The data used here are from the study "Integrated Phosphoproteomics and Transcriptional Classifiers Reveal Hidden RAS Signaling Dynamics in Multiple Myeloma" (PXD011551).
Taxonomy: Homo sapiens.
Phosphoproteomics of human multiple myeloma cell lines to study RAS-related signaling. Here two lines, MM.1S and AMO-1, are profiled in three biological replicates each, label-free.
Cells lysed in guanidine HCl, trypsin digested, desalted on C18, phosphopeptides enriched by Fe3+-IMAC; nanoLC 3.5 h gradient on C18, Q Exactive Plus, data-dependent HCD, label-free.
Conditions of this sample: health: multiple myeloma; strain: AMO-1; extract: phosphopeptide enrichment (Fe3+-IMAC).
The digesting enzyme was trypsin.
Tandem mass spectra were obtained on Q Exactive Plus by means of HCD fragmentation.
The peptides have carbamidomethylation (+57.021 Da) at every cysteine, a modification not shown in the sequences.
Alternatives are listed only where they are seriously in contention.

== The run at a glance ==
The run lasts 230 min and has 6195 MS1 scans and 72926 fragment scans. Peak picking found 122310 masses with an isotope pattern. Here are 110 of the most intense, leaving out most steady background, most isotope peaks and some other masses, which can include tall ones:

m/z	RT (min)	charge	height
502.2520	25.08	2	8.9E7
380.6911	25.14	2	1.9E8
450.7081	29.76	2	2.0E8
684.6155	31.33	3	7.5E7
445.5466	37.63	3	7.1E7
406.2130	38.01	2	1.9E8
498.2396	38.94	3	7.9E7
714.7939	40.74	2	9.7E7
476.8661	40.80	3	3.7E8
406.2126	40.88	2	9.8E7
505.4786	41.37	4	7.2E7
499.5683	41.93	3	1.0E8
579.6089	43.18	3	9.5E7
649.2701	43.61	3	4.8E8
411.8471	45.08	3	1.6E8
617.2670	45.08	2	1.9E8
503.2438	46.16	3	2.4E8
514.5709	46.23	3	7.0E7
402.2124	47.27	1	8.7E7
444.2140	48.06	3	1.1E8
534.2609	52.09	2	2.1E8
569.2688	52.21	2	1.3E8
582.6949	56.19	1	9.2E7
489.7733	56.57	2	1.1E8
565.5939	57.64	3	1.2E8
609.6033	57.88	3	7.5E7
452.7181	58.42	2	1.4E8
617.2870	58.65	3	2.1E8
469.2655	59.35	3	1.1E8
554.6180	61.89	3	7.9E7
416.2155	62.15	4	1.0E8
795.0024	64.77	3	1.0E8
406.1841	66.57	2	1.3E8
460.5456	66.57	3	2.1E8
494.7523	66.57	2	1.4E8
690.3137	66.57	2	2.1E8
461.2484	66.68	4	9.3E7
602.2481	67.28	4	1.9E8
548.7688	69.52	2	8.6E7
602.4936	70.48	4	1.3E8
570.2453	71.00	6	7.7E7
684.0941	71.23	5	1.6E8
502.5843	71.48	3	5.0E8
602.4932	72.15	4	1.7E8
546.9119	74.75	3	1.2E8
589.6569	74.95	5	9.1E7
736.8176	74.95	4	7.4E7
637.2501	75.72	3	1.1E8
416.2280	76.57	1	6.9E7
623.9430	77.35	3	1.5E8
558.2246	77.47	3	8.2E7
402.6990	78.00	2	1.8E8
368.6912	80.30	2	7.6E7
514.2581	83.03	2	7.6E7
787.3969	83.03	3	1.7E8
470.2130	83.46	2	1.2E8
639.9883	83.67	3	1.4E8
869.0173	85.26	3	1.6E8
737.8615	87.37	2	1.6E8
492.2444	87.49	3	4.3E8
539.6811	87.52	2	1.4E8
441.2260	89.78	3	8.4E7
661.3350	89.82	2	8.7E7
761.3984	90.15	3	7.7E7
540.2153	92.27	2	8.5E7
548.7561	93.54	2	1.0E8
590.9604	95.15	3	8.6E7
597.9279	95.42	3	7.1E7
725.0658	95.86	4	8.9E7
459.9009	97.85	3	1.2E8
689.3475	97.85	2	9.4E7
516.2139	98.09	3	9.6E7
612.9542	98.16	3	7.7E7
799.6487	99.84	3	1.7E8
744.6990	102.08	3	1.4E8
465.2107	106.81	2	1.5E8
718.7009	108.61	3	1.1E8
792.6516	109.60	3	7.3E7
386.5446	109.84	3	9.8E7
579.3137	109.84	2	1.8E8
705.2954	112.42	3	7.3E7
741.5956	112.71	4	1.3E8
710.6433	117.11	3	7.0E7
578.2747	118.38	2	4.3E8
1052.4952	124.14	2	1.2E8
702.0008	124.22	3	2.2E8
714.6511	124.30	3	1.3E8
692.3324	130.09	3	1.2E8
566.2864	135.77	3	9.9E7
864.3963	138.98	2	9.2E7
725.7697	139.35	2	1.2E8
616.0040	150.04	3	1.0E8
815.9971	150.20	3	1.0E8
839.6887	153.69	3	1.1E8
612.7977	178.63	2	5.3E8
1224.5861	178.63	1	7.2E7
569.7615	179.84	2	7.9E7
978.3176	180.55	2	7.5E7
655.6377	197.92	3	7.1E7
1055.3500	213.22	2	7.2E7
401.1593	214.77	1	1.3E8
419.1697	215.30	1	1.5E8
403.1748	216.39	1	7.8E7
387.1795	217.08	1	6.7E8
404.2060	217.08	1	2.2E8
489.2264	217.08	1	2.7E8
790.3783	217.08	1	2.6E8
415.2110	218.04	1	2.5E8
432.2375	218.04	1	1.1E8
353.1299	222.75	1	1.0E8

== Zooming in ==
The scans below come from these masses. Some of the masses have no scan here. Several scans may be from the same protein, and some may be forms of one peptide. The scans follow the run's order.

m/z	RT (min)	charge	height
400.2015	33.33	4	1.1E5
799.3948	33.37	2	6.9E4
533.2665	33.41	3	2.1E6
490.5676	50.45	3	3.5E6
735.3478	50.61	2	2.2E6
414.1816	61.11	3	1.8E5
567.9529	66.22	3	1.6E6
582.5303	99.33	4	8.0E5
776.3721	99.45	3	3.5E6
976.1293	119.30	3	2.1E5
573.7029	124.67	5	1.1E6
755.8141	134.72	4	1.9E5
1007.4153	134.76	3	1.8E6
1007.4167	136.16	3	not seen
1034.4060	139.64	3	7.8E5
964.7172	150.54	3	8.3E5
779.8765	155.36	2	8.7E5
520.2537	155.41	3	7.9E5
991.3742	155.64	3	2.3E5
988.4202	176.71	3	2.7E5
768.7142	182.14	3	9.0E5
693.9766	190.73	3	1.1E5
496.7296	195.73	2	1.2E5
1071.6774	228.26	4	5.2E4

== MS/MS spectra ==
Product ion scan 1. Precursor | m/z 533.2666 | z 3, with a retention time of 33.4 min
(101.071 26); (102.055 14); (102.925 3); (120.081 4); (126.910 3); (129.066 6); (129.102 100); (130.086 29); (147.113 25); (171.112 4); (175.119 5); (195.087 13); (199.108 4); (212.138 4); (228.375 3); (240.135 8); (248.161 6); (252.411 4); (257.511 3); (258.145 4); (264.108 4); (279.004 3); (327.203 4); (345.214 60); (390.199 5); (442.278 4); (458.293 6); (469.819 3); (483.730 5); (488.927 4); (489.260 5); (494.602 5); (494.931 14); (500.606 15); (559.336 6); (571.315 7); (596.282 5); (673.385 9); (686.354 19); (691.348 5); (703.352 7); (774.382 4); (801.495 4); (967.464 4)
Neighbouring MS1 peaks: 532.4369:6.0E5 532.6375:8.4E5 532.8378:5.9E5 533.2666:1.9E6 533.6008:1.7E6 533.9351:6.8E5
What each peak is:
101.071 imm(Q)
102.055 imm(E)
129.102 y1-H2O
130.086 y1-NH3
147.113 y1
171.112 internal PT-CO
199.108 internal PT
212.138 b2-H2O
240.135 internal EK-H2O
248.161 y2
258.145 internal EK
327.203 y3-H2O
345.214 y3
458.293 y4
500.606 precursor-H3PO4+++
559.336 y5
571.315 y10-H3PO4++
673.385 y6
686.354 y12-H3PO4++
801.495 y7
Best candidate: KTET[Phospho]QEKNTLPTK (probable) / KT[Phospho]ETQEKNTLPTK (unlikely)
The site of the modification is ambiguous.
From: Thymosin beta-10 (TMSB10, P63313)

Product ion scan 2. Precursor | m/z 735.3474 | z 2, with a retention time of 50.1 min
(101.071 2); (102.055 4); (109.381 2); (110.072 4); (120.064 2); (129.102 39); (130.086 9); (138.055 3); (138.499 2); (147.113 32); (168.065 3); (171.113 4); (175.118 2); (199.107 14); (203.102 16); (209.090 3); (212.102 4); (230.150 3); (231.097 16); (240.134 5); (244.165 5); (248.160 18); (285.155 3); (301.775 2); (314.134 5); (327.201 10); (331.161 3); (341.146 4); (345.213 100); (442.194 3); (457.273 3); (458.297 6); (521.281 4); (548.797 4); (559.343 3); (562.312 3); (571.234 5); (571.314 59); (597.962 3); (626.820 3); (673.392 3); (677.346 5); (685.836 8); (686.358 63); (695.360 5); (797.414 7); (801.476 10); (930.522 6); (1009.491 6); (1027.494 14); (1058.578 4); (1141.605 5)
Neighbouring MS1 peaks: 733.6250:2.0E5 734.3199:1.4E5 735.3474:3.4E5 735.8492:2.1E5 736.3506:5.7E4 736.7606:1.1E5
Against scan 1, the neutral mass is about 128.10 Da lighter. The peaks in common include that scan's y1, y2, y3, y4, y5 and y6.
What each peak is:
101.071 imm(Q)
102.055 imm(E)
129.102 y1-H2O
130.086 y1-NH3
147.113 y1
171.113 internal PT-CO
199.107 internal PT
203.102 a2
230.150 y2-H2O
231.097 b2
248.160 y2
314.134 b3-H3PO4
327.201 y3-H2O
345.213 y3
442.194 b4-H3PO4
457.273 internal KNTL
458.297 y4
521.281 y9-NH3++
559.343 y5
571.234 b5-H3PO4
571.314 y10-H3PO4++
673.392 y6
686.358 precursor-H3PO4++
801.476 y7
930.522 y8
1027.494 b9-H3PO4
1058.578 y9
Best candidate: TET[Phospho]QEKNTLPTK (confident)
From: Thymosin beta-10 (TMSB10, P63313)

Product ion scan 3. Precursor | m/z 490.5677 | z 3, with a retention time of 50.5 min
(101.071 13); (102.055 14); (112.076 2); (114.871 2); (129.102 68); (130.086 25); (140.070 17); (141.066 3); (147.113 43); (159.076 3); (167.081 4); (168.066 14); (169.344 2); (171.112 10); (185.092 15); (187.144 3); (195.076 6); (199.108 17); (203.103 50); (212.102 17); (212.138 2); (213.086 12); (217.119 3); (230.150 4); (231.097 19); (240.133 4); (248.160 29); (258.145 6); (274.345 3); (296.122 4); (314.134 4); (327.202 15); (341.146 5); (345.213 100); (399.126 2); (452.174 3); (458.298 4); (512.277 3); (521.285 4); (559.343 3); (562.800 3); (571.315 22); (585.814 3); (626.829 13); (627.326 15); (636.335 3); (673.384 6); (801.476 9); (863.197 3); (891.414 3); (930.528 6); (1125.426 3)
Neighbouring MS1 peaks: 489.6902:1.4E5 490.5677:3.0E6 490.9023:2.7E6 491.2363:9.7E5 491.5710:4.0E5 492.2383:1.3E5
The same neutral mass as scan 2, at another charge and at about the same time. Recurring here: that scan's y1, y2, y3, y4, y5, y6, y7 and y8.
What each peak is:
101.071 imm(Q)
102.055 imm(E)
129.102 y1-H2O
130.086 y1-NH3
147.113 y1
171.112 internal PT-CO
199.108 internal PT
203.103 a2
213.086 b2-H2O
230.150 y2-H2O
231.097 b2
240.133 internal EK-H2O
248.160 y2
258.145 internal EK
314.134 b3-H3PO4
327.202 y3-H2O
345.213 y3
458.298 y4
521.285 y9-NH3++
559.343 y5
571.315 y10-H3PO4++
673.384 y6
801.476 y7
930.528 y8
Best candidate: TET[Phospho]QEKNTLPTK (confident)
From: Thymosin beta-10 (TMSB10, P63313)

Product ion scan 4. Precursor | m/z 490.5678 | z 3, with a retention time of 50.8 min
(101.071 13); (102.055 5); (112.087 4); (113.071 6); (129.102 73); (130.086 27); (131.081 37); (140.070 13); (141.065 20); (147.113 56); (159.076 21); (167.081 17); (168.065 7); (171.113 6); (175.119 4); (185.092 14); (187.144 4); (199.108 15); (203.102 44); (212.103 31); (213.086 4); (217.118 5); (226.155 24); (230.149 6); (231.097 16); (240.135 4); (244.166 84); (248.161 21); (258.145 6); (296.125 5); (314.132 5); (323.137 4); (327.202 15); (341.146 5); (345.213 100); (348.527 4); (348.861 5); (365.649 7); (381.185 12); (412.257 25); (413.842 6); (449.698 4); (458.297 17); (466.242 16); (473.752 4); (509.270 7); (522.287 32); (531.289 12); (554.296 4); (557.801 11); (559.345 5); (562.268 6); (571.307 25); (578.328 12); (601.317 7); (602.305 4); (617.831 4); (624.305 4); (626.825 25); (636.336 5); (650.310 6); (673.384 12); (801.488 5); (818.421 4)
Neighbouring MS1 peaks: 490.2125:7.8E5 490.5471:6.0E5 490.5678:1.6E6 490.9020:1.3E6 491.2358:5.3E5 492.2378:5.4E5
The same precursor as scan 3 and at about the same time. Shared peaks include that scan's b2, y1, y2, y3, y4, y5, y6 and y7.
What each peak is:
101.071 imm(Q)
102.055 imm(E)
129.102 y1-H2O
130.086 y1-NH3
147.113 y1
203.102 a2
213.086 b2-H2O
230.149 y2-H2O
231.097 b2
248.161 y2
314.132 b3-H3PO4
327.202 y3-H2O
345.213 y3
458.297 y4
559.345 y5
571.307 y10-H3PO4++
673.384 y6
801.488 y7
Best candidate: TET[Phospho]QEKNTLPTK (confident)
From: Thymosin beta-10 (TMSB10, P63313)

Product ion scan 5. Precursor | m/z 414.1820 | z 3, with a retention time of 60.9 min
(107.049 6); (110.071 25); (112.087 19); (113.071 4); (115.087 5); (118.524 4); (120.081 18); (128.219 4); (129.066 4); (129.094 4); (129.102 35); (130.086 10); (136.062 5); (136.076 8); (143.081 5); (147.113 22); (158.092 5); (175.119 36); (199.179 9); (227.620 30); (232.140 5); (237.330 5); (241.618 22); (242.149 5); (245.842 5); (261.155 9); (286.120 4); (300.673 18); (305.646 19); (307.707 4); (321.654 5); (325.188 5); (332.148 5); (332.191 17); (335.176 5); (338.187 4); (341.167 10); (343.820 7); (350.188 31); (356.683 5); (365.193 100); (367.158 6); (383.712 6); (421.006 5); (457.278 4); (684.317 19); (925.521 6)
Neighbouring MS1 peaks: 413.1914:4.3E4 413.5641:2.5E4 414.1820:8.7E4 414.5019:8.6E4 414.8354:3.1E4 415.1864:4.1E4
What each peak is: no ion series assigned
Best candidate: no peptide assigned

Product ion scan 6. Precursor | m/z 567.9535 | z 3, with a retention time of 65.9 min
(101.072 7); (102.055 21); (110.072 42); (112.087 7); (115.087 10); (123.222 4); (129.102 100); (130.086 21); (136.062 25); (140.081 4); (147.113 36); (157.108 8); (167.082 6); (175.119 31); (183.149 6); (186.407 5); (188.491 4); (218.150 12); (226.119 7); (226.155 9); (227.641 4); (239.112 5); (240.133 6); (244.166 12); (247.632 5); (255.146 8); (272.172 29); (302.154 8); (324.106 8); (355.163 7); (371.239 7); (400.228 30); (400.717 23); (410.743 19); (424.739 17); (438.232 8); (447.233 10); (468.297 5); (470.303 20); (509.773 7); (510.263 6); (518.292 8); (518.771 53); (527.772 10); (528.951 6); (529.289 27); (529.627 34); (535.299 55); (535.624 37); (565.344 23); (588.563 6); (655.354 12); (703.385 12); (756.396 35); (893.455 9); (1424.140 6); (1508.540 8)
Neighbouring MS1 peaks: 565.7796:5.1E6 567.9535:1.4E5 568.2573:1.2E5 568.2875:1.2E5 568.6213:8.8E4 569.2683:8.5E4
What each peak is:
110.072 imm(H)
112.087 imm(R-NH3)
157.108 y1-H2O
175.119 y1
227.641 y4-H2O++
255.146 y2-NH3
272.172 y2
400.228 b3
424.739 b7++
447.233 y8-H3PO4++
509.773 b9-H3PO4++
535.299 precursor-H3PO4+++
655.354 y6-H3PO4
756.396 y7-H3PO4
893.455 y8-H3PO4
Best candidate: RKDPLTHTS[Phospho]NSLPR (likely) / RKDPLTHT[Phospho]SNSLPR (unlikely) / RKDPLTHTSNS[Phospho]LPR (unlikely)
The site of the modification is ambiguous.
From: Spastin (SPAST, Q9UBP0)

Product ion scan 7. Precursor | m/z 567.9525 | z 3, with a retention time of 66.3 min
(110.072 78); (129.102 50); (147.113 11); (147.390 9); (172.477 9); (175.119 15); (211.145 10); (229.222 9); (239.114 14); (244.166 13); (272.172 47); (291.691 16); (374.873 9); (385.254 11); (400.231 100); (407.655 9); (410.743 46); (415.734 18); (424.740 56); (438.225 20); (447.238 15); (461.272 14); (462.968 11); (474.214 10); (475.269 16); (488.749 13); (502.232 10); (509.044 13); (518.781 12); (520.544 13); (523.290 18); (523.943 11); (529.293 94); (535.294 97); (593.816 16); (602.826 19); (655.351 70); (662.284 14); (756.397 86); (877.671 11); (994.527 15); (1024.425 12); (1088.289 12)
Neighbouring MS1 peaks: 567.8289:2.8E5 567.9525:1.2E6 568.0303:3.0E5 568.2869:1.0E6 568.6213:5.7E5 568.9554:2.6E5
What each peak is:
110.072 imm(H)
175.119 y1
211.145 internal PL
239.114 internal TH
272.172 y2
385.254 y3
400.231 b3
415.734 b7-H2O++
424.740 b7++
447.238 y8-H3PO4++
475.269 b8++
518.781 b9++
535.294 precursor-H3PO4+++
602.826 y11-H3PO4++
655.351 y6-H3PO4
756.397 y7-H3PO4
Best candidate: RKDPLTHTSNS[Phospho]LPR (probable) / RKDPLTHTS[Phospho]NSLPR (unlikely)
The site of the modification is ambiguous.
From: Spastin (SPAST, Q9UBP0)

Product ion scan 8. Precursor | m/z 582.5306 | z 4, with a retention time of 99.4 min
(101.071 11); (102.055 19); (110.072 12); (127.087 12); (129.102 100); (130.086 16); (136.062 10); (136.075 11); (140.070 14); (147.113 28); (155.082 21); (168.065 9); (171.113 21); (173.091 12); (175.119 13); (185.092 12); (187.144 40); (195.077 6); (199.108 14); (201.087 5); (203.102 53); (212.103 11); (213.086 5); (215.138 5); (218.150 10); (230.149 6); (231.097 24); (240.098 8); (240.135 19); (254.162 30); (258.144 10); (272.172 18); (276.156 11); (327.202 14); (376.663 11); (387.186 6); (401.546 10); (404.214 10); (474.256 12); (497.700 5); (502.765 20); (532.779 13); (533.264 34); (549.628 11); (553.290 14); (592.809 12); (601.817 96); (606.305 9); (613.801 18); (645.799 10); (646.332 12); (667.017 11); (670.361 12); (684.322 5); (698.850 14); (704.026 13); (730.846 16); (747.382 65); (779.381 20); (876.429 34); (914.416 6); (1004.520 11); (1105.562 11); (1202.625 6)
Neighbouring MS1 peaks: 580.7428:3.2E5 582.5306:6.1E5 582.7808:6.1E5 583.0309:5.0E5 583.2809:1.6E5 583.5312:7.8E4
Compared with scan 4, this peptide measures about 857.41 Da heavier. Recurring here: scan 4's b2 and y1. Shifted by that mass: scan 4's y2 to 1105.562 (y9 here), y3 to 1202.625 (y10 here).
What each peak is:
101.071 imm(Q)
102.055 imm(E)
129.102 y1-H2O
130.086 y1-NH3
147.113 y1
171.113 internal PT-CO
187.144 internal TI-CO
199.108 internal PT
203.102 a2
213.086 b2-H2O
215.138 internal TI
230.149 internal TK
231.097 b2
258.144 y2-H2O
276.156 y2
327.202 internal PTK
387.186 y3-NH3
401.546 y10+++
404.214 y3
497.700 b8-H2O++
502.765 y8++
553.290 y9++
592.809 y10-H2O++
601.817 y10++
646.332 y5
747.382 y6
876.429 y7
914.416 b8-H3PO4
1004.520 y8
1105.562 y9
1202.625 y10
Best candidate: TETQEKNT[Phospho]LPTKETIEQEK (possible) / TET[Phospho]QEKNTLPTKETIEQEK (possible)
The site of the modification is ambiguous.
From: Thymosin beta-10 (TMSB10, P63313)

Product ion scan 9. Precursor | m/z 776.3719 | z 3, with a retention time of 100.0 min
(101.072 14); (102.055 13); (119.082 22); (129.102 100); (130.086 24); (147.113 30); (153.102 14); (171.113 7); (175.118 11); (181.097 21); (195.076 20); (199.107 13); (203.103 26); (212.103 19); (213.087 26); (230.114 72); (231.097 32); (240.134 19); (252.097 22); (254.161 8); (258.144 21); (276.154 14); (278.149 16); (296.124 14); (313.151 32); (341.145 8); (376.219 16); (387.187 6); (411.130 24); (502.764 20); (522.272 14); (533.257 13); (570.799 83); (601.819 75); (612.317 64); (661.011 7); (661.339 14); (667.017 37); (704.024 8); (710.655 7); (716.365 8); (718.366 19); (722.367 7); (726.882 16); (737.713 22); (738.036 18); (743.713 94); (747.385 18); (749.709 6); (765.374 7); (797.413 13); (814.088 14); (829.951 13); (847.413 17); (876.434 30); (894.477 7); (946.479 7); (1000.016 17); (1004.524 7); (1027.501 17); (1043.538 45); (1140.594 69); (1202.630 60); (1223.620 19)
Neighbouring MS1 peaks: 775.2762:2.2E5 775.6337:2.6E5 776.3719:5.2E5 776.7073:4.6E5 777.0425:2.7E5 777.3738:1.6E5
Compared with scan 4, the neutral mass is about 857.41 Da heavier. The peaks in common include scan 4's b2 and y1. Moved by the same mass: that scan's y3 to 1202.630 (y10 here).
What each peak is:
101.072 imm(Q)
102.055 imm(E)
129.102 y1-H2O
130.086 y1-NH3
147.113 y1
203.103 a2
213.087 b2-H2O
231.097 b2
258.144 y2-H2O
276.154 y2
387.187 y3-NH3
502.764 y8++
533.257 y4
601.819 y10++
743.713 precursor-H3PO4+++
747.385 y6
829.951 y14++
876.434 y7
894.477 y15++
1000.016 y17-H3PO4++
1004.524 y8
1027.501 b9-H3PO4
1202.630 y10
Best candidate: TET[Phospho]QEKNTLPTKETIEQEK (probable)
From: Thymosin beta-10 (TMSB10, P63313)

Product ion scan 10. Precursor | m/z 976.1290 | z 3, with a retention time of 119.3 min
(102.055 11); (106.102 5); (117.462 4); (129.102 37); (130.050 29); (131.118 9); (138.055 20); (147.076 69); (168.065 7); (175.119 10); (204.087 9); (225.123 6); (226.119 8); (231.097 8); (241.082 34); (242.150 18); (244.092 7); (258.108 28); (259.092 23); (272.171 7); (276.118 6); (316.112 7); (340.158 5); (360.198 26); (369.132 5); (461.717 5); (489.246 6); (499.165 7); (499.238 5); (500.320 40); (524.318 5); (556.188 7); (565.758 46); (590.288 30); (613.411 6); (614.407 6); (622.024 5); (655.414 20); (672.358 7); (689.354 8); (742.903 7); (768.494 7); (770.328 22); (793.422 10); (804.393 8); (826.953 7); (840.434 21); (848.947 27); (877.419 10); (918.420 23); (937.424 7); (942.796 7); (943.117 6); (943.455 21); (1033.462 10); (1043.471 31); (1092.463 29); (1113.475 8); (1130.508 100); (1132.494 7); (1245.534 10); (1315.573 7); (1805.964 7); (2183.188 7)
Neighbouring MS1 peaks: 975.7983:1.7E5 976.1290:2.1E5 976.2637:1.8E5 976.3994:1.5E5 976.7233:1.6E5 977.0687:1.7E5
What each peak is:
102.055 imm(E)
129.102 b2++
175.119 y1
360.198 y3
489.246 y4
524.318 b5-H2O
565.758 y10++
590.288 y5
655.414 b6
689.354 y6
768.494 b7
804.393 y7
848.947 b17-H3PO4++
918.420 y8
942.796 precursor-H3PO4+++
1033.462 y9
1113.475 y10-NH3
1130.508 y10
1315.573 y12
Best candidate: KKEGVILTNESAAS[Phospho]TGQPDNDVTEGQR picked at isotope +2 (possible) / KKEGVILTNES[Phospho]AASTGQPDNDVTEGQR picked at isotope +2 (unlikely) / KKEGVILTNESAAST[Phospho]GQPDNDVTEGQR picked at isotope +2 (unlikely) / KKEGVILT[Phospho]NESAASTGQPDNDVTEGQR picked at isotope +2 (unlikely)
The site of the modification is ambiguous.
From: RNA cytosine C(5)-methyltransferase NSUN2 (NSUN2, Q08J23)

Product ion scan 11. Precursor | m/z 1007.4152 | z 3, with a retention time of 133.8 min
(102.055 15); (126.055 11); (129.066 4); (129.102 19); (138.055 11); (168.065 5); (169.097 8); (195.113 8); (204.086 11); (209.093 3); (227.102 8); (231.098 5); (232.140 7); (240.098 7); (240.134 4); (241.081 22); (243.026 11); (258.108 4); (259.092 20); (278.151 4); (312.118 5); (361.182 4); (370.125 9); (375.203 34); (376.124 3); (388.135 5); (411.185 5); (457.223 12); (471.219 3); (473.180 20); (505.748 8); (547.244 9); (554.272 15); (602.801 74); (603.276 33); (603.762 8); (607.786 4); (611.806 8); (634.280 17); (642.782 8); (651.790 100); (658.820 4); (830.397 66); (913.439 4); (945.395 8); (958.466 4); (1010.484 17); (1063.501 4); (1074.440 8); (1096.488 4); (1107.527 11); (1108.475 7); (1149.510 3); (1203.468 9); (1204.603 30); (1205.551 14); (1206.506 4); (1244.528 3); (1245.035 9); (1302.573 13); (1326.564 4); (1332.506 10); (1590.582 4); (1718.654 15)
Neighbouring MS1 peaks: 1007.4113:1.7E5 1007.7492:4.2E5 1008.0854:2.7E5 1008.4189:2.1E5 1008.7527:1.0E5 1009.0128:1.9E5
What each peak is:
102.055 imm(E)
195.113 internal PP
231.098 internal EE-CO
232.140 y2
240.098 internal EQ-H2O
241.081 internal EE-H2O
258.108 internal EQ
259.092 internal EE
361.182 y3
370.125 internal EEE-H2O
376.124 internal PPT[Phospho]
388.135 internal EEE
457.223 y9-H3PO4++
473.180 internal PPPT[Phospho]
505.748 y10-H3PO4++
547.244 y5
554.272 y11-H3PO4++
602.801 y12-H3PO4++
634.280 y6
642.782 y12-H2O++
651.790 y12++
830.397 y8
913.439 y9-H3PO4
945.395 b7
1010.484 y10-H3PO4
1074.440 b8
1107.527 y11-H3PO4
1108.475 y10
1203.468 b9
1204.603 y12-H3PO4
1302.573 y12
1332.506 b10
1590.582 b12
1718.654 b13
Best candidate: KWENEEEEEEEEQPPPT[Phospho]PVSGEEGR (confident)
From: Voltage-gated hydrogen channel 1 (HVCN1, Q96D96)

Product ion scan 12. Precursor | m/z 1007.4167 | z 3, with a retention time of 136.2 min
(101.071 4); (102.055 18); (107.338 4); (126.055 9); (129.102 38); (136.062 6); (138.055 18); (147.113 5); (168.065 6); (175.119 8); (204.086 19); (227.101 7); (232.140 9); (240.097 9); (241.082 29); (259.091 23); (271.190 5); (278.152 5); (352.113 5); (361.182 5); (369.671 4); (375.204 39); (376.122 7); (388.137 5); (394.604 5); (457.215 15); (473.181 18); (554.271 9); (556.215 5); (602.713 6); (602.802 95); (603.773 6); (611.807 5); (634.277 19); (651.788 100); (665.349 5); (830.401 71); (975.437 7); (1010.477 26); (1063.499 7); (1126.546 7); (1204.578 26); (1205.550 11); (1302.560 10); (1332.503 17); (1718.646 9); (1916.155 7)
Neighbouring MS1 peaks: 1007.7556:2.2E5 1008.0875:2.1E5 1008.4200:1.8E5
The same precursor as scan 11, but 2 min later. Recurring here: scan 11's b10, b13, y2, y3, y6, y8, y12 and y12++.
What each peak is:
101.071 imm(Q)
102.055 imm(E)
175.119 y1
232.140 y2
241.082 internal EE-H2O
259.091 internal EE
361.182 y3
388.137 internal EEE
457.215 y9-H3PO4++
473.181 internal PPPT[Phospho]
554.271 y11-H3PO4++
602.802 y12-H3PO4++
634.277 y6
651.788 y12++
830.401 y8
1010.477 y10-H3PO4
1204.578 y12-H3PO4
1302.560 y12
1332.503 b10
1718.646 b13
Best candidate: KWENEEEEEEEEQPPPT[Phospho]PVSGEEGR (probable)
From: Voltage-gated hydrogen channel 1 (HVCN1, Q96D96)

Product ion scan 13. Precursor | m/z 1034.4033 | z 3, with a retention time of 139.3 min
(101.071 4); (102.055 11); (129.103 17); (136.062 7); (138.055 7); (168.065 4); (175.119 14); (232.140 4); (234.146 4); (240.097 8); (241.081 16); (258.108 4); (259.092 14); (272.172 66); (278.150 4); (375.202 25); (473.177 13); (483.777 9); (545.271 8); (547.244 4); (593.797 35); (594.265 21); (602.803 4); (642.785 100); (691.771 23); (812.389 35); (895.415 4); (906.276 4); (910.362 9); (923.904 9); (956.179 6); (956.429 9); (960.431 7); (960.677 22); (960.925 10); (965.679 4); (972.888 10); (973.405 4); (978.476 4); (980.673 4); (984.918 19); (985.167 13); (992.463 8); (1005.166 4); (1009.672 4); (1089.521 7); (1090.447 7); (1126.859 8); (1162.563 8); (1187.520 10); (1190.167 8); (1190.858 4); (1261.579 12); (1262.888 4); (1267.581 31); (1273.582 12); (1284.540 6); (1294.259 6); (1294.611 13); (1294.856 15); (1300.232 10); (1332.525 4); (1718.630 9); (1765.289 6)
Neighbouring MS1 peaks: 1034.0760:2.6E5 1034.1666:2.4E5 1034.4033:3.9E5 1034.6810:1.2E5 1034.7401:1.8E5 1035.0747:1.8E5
What each peak is:
101.071 imm(Q)
102.055 imm(E)
175.119 y1
232.140 y2
473.177 internal PPPT[Phospho]
547.244 y5
642.785 y12-H3PO4++
691.771 y12++
812.389 y8-H3PO4
910.362 y8
1090.447 y10-H3PO4
1332.525 b10
Best candidate: KWENEEEEEEEEQPPPT[Phospho]PVS[Phospho]GEEGR picked at isotope +1 (likely) / KWENEEEEEEEEQ[Deamidated]PPPT[Phospho]PVS[Phospho]GEEGR (unlikely)
A deamidated peptide is hard to tell from a heavier isotope of the unmodified one.
From: Voltage-gated hydrogen channel 1 (HVCN1, Q96D96)

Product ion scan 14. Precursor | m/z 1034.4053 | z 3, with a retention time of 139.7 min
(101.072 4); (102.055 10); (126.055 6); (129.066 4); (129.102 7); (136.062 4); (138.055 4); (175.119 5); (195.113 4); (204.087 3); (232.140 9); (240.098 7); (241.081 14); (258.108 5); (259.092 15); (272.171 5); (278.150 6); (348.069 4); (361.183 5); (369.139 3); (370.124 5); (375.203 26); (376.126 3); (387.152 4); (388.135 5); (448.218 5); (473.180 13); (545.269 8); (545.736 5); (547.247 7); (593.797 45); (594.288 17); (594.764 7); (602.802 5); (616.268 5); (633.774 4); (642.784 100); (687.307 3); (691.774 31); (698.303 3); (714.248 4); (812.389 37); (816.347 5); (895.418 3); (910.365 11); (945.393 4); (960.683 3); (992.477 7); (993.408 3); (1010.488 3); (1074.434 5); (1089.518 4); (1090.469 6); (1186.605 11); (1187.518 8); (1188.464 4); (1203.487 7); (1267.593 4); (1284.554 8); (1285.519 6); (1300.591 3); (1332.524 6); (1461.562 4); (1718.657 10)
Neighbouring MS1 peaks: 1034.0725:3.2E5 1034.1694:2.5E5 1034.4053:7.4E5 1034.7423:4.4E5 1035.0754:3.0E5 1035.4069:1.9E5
What each peak is:
101.072 imm(Q)
102.055 imm(E)
175.119 y1
195.113 internal PP
232.140 y2
240.098 internal EQ-H2O
241.081 internal EE-H2O
258.108 internal EQ
259.092 internal EE
361.183 y3
369.139 internal EEQ-H2O
370.124 internal EEE-H2O
376.126 internal PPT[Phospho]
387.152 internal EEQ
388.135 internal EEE
473.180 internal PPPT[Phospho]
545.736 y10-H3PO4++
547.247 y5
616.268 y6-H3PO4
642.784 y12-H3PO4++
687.307 b5
691.774 y12++
714.248 y6
812.389 y8-H3PO4
816.347 b6
910.365 y8
945.393 b7
993.408 y9-H3PO4
1074.434 b8
1187.518 y11-H3PO4
1203.487 b9
1284.554 y12-H3PO4
1332.524 b10
1461.562 b11
1718.657 b13
Best candidate: KWENEEEEEEEEQPPPT[Phospho]PVS[Phospho]GEEGR picked at isotope +1 (confident)
From: Voltage-gated hydrogen channel 1 (HVCN1, Q96D96)

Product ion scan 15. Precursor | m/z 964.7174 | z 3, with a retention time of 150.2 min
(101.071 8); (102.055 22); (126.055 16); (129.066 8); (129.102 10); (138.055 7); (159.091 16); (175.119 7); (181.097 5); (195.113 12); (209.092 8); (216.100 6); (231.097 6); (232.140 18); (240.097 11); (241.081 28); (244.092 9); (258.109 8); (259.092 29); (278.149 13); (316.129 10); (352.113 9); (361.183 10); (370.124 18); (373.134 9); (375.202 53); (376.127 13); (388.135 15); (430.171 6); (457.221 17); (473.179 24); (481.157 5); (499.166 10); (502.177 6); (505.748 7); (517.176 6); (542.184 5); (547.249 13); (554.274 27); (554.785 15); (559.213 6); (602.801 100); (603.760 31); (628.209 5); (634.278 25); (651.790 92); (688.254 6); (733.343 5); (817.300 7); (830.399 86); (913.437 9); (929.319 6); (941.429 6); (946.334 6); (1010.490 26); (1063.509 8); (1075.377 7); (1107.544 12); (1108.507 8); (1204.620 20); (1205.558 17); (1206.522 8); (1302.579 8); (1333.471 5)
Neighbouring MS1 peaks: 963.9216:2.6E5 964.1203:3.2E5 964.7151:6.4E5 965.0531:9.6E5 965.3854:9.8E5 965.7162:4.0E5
Relative to scan 11, this peptide measures about 128.09 Da lighter. Recurring here: that scan's y2, y3, y5, y6, y8, y12 and y12++. Moved by the same mass: scan 11's b7 to 817.300 (b6 here), b8 to 946.334 (b7 here), b9 to 1075.377 (b8 here).
What each peak is:
101.071 imm(Q)
102.055 imm(E)
159.091 imm(W)
175.119 y1
181.097 y3++
195.113 internal PP
231.097 internal EE-CO
232.140 y2
240.097 internal EQ-H2O
241.081 internal EE-H2O
244.092 internal EN
258.109 internal EQ
259.092 internal EE
316.129 b2
361.183 y3
370.124 internal EEE-H2O
373.134 internal ENE
376.127 internal PPT[Phospho]
388.135 internal EEE
430.171 b3
457.221 y9-H3PO4++
473.179 internal PPPT[Phospho]
502.177 internal ENEE
505.748 y10-H3PO4++
517.176 internal EEEE
542.184 b4-NH3
547.249 y5
554.274 y11-H3PO4++
559.213 b4
602.801 y12-H3PO4++
634.278 y6
651.790 y12++
688.254 b5
733.343 y7
817.300 b6
830.399 y8
913.437 y9-H3PO4
929.319 b7-NH3
946.334 b7
1010.490 y10-H3PO4
1075.377 b8
1107.544 y11-H3PO4
1302.579 y12
1333.471 b10
Best candidate: WENEEEEEEEEQPPPT[Phospho]PVSGEEGR (confident)
From: Voltage-gated hydrogen channel 1 (HVCN1, Q96D96)

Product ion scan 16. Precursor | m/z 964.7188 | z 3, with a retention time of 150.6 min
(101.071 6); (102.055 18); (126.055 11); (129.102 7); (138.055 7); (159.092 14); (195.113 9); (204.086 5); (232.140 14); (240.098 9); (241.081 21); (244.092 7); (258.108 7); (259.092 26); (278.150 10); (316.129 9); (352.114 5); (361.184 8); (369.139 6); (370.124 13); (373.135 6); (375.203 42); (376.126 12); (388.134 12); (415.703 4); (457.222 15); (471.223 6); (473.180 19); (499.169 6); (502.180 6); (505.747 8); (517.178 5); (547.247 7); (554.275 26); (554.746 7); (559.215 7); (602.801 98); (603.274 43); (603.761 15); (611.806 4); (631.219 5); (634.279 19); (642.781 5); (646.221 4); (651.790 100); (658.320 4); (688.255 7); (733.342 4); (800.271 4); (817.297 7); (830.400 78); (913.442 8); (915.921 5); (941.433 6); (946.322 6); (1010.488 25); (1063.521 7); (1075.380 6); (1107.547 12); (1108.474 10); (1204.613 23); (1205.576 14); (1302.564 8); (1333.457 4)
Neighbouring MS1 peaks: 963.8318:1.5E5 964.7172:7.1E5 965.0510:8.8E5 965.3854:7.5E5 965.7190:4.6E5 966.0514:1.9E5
Same precursor as scan 15 and at about the same time. Recurring here: that scan's y2, y3, y5, y6, y7, y8, y12 and y12++.
What each peak is:
101.071 imm(Q)
102.055 imm(E)
159.092 imm(W)
195.113 internal PP
232.140 y2
240.098 internal EQ-H2O
241.081 internal EE-H2O
244.092 internal EN
258.108 internal EQ
259.092 internal EE
316.129 b2
361.184 y3
370.124 internal EEE-H2O
373.135 internal ENE
376.126 internal PPT[Phospho]
388.134 internal EEE
415.703 y8++
457.222 y9-H3PO4++
473.180 internal PPPT[Phospho]
502.180 internal ENEE
505.747 y10-H3PO4++
517.178 internal EEEE
547.247 y5
554.275 y11-H3PO4++
554.746 y10++
559.215 b4
602.801 y12-H3PO4++
634.279 y6
642.781 y12-H2O++
651.790 y12++
688.255 b5
733.342 y7
800.271 b6-NH3
817.297 b6
830.400 y8
913.442 y9-H3PO4
1010.488 y10-H3PO4
1075.380 b8
1107.547 y11-H3PO4
1108.474 y10
1204.613 y12-H3PO4
1302.564 y12
1333.457 b10
Best candidate: WENEEEEEEEEQPPPT[Phospho]PVSGEEGR (confident)
From: Voltage-gated hydrogen channel 1 (HVCN1, Q96D96)

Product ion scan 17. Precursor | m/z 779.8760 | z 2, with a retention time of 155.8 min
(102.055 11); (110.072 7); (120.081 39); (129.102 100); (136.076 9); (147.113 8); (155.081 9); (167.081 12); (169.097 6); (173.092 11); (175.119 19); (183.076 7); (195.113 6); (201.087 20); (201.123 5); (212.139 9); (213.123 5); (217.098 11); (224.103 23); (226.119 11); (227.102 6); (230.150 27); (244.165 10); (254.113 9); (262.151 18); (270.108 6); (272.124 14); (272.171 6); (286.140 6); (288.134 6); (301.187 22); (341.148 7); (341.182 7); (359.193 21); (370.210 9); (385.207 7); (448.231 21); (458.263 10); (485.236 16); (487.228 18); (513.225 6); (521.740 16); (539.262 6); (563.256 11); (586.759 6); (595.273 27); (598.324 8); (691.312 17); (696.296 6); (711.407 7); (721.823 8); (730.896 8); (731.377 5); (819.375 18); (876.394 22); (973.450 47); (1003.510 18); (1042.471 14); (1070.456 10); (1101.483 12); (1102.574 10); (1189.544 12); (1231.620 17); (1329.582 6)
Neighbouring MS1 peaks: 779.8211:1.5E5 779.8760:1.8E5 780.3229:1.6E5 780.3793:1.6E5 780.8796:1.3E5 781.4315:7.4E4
What each peak is:
102.055 imm(E)
129.102 y1-H2O
136.076 imm(Y)
147.113 y1
212.139 b2-H2O
213.123 b2-NH3
230.150 b2
301.187 y3
341.182 b3-H2O
359.193 b3
370.210 y4-H3PO4
458.263 b4
485.236 y5-H3PO4
598.324 y6-H3PO4
696.296 y6
711.407 y7-H3PO4
1003.510 y9-H3PO4
1101.483 y9
1102.574 y10-H3PO4
1231.620 y11-H3PO4
Best candidate: TKEVYELLDS[Phospho]PGK (confident)
From: Bifunctional phosphoribosylaminoimidazole carboxylase/phosphoribosylaminoimidazole succinocarboxamide synthetase (PAICS, P22234)

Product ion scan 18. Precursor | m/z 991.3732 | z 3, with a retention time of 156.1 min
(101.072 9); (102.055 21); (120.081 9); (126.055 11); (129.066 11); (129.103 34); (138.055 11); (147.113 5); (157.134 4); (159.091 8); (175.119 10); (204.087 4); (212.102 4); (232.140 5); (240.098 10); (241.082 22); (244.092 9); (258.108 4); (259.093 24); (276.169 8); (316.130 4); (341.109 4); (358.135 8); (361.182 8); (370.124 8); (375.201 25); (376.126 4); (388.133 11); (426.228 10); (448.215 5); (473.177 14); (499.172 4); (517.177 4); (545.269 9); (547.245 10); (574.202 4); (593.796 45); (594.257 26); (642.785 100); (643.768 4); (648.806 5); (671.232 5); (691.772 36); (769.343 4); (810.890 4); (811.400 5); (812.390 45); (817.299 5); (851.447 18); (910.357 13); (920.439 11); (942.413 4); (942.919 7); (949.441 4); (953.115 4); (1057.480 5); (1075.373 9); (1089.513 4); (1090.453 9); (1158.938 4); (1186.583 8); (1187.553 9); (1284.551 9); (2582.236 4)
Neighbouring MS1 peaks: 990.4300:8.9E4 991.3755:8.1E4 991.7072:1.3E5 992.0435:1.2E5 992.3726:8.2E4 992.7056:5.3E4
Relative to scan 16, the neutral mass is about 79.96 Da heavier. The peaks in common include scan 16's b2, b6, b8, y2, y3 and y5. Shifted by that mass, divided by the ion's charge: scan 16's y8 to 910.357, y12++ to 691.772.
What each peak is:
101.072 imm(Q)
102.055 imm(E)
159.091 imm(W)
175.119 y1
232.140 y2
316.130 b2
361.182 y3
370.124 internal EEE-H2O
376.126 internal PPT[Phospho]
388.133 internal EEE
473.177 internal PPPT[Phospho]
517.177 internal EEEE
547.245 y5
594.257 y11-H3PO4++
642.785 y12-H3PO4++
671.232 b5-NH3
691.772 y12++
812.390 y8-H3PO4
817.299 b6
910.357 y8
1075.373 b8
1090.453 y10-H3PO4
1284.551 y12-H3PO4
Best candidate: WENEEEEEEEEQPPPT[Phospho]PVS[Phospho]GEEGR (probable)
From: Voltage-gated hydrogen channel 1 (HVCN1, Q96D96)

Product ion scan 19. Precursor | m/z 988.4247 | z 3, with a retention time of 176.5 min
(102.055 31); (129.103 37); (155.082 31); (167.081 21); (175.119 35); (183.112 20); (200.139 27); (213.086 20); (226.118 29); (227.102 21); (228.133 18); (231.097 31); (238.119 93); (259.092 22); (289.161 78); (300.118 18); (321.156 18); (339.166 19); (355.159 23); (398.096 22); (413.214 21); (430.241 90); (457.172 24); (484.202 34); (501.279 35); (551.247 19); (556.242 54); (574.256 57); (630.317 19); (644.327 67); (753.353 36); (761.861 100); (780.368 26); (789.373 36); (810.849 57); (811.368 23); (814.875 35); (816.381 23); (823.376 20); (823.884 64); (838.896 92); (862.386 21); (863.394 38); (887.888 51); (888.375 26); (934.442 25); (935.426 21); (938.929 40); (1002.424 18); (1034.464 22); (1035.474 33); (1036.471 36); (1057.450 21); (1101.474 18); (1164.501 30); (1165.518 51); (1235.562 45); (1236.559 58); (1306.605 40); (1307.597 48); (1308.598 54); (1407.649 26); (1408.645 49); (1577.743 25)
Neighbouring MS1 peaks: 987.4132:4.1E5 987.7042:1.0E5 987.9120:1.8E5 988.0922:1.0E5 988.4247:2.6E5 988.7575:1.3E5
What each peak is:
102.055 imm(E)
175.119 y1
355.159 internal PQE
413.214 y4-NH3
430.241 y4
457.172 b4-H2O
484.202 internal PQEE
501.279 y5
551.247 y11-H3PO4++
556.242 b5-H2O
574.256 b5
630.317 y6
761.861 y15-H3PO4++
810.849 y15++
816.381 y8
838.896 y17-H3PO4++
887.888 y17++
1057.450 b9
1101.474 y11-H3PO4
Best candidate: M[Oxidation]PETVPQEEMPGPPLNSES[Phospho]GEEAPTGR picked at isotope +1 (likely) / M[Oxidation]PETVPQEEMPGPPLNS[Phospho]ESGEEAPTGR picked at isotope +1 (unlikely)
The site of the modification is ambiguous.
From: DNA-directed RNA polymerase I subunit RPA34 (POLR1G, O15446)

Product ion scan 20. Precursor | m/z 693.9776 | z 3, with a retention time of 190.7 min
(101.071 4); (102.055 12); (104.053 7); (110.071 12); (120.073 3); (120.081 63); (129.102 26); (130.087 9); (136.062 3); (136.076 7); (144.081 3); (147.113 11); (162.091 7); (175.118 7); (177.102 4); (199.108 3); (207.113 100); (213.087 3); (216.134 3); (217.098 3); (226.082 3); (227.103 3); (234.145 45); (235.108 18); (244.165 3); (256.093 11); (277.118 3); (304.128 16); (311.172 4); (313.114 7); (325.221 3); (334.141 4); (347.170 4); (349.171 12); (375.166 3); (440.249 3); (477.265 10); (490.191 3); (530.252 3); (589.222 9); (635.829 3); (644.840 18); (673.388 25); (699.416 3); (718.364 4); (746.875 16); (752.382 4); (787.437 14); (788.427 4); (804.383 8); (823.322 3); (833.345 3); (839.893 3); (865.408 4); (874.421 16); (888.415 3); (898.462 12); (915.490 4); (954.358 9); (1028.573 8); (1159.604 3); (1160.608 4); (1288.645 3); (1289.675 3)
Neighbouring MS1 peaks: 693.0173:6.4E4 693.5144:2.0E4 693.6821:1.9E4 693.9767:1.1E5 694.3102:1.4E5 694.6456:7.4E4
What each peak is:
101.071 imm(Q)
102.055 imm(E)
104.053 imm(M)
120.081 imm(F)
129.102 y1-H2O
130.087 y1-NH3
147.113 y1
207.113 a2
216.134 y2-H2O
217.098 b2-H2O
234.145 y2
235.108 b2
277.118 internal FE
304.128 b3-H3PO4
311.172 internal NPV
325.221 internal PVK
334.141 internal GFE
349.171 y3
375.166 b4-H3PO4
440.249 internal PVKD
477.265 y4
490.191 b5-H3PO4
635.829 y11-H2O++
644.840 y11++
673.388 y6
718.364 y12++
746.875 y13++
787.437 y7
804.383 y14++
823.322 b8-H3PO4
874.421 y16-H3PO4++
898.462 y8-NH3
915.490 y8
954.358 b9-H3PO4
1028.573 y9
1159.604 y10
1160.608 y10 isotope
1288.645 y11
Best candidate: SFS[Phospho]ADGFEMLQNPVKDSK (confident)
From: Retroelement silencing factor 1 (RESF1, Q9HCM1)

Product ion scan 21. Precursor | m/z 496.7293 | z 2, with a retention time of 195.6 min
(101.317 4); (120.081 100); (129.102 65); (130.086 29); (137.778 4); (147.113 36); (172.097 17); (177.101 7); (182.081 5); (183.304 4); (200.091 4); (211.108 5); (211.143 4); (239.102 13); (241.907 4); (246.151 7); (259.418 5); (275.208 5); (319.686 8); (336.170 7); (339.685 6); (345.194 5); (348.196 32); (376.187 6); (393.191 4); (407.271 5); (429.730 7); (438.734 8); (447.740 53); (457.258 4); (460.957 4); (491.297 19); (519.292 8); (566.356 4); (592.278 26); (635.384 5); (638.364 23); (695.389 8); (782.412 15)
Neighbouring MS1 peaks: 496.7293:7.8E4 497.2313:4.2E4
What each peak is: no ion series assigned
Best candidate: unidentified

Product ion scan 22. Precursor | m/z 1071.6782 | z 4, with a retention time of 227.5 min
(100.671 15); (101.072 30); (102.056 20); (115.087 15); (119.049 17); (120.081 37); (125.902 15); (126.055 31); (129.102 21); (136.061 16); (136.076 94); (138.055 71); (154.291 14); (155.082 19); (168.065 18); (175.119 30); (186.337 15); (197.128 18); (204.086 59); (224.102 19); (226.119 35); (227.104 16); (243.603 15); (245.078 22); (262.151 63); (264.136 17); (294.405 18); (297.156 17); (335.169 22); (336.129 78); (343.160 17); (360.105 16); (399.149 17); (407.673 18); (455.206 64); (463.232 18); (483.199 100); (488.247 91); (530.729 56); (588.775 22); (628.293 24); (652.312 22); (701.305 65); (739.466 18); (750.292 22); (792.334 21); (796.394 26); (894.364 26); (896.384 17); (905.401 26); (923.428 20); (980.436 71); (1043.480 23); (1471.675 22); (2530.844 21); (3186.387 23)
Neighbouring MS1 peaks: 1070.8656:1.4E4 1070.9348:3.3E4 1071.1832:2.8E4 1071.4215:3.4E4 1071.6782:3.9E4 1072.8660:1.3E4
What each peak is: no ion series assigned
Best candidate: unknown

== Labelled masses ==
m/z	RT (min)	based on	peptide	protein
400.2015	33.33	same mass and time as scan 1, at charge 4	KTET[Phospho]QEKNTLPTK (site uncertain)	TMSB10
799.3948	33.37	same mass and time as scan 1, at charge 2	KTET[Phospho]QEKNTLPTK (site uncertain)	TMSB10
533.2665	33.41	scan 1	KTET[Phospho]QEKNTLPTK (site uncertain)	TMSB10
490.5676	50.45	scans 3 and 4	TET[Phospho]QEKNTLPTK	TMSB10
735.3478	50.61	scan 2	TET[Phospho]QEKNTLPTK	TMSB10
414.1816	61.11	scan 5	unknown	-
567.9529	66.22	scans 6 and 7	RKDPLTHTSNS[Phospho]LPR (site uncertain)	SPAST
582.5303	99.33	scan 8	TETQEKNT[Phospho]LPTKETIEQEK (site uncertain)	TMSB10
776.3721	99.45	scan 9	TET[Phospho]QEKNTLPTKETIEQEK	TMSB10
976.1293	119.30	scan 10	KKEGVILTNESAAS[Phospho]TGQPDNDVTEGQR picked at isotope +2 (site uncertain)	NSUN2
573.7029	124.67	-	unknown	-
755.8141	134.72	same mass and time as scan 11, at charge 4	KWENEEEEEEEEQPPPT[Phospho]PVSGEEGR	HVCN1
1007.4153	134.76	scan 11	KWENEEEEEEEEQPPPT[Phospho]PVSGEEGR	HVCN1
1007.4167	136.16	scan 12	KWENEEEEEEEEQPPPT[Phospho]PVSGEEGR	HVCN1
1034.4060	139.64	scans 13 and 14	KWENEEEEEEEEQPPPT[Phospho]PVS[Phospho]GEEGR picked at isotope +1	HVCN1
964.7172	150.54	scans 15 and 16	WENEEEEEEEEQPPPT[Phospho]PVSGEEGR	HVCN1
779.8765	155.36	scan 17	TKEVYELLDS[Phospho]PGK	PAICS
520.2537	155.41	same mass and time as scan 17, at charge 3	TKEVYELLDS[Phospho]PGK	PAICS
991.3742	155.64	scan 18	WENEEEEEEEEQPPPT[Phospho]PVS[Phospho]GEEGR	HVCN1
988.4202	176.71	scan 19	M[Oxidation]PETVPQEEMPGPPLNSES[Phospho]GEEAPTGR picked at isotope +1 (site uncertain)	POLR1G
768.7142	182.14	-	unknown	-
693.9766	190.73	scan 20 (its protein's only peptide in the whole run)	SFS[Phospho]ADGFEMLQNPVKDSK	RESF1 (rests on one peptide)
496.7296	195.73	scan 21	unknown	-
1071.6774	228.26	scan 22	unknown	-

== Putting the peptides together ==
- Scans 1, 2, 3, 4, 8 and 9: 3 peptides of Thymosin beta-10 (TMSB10, P63313). These scans cover residues 20-39 of its 44 residues.
- Scans 11, 12, 13, 14, 15, 16 and 18: 2 peptides of Voltage-gated hydrogen channel 1 (HVCN1, Q96D96). These scans cover residues 44-68 of its 273 residues.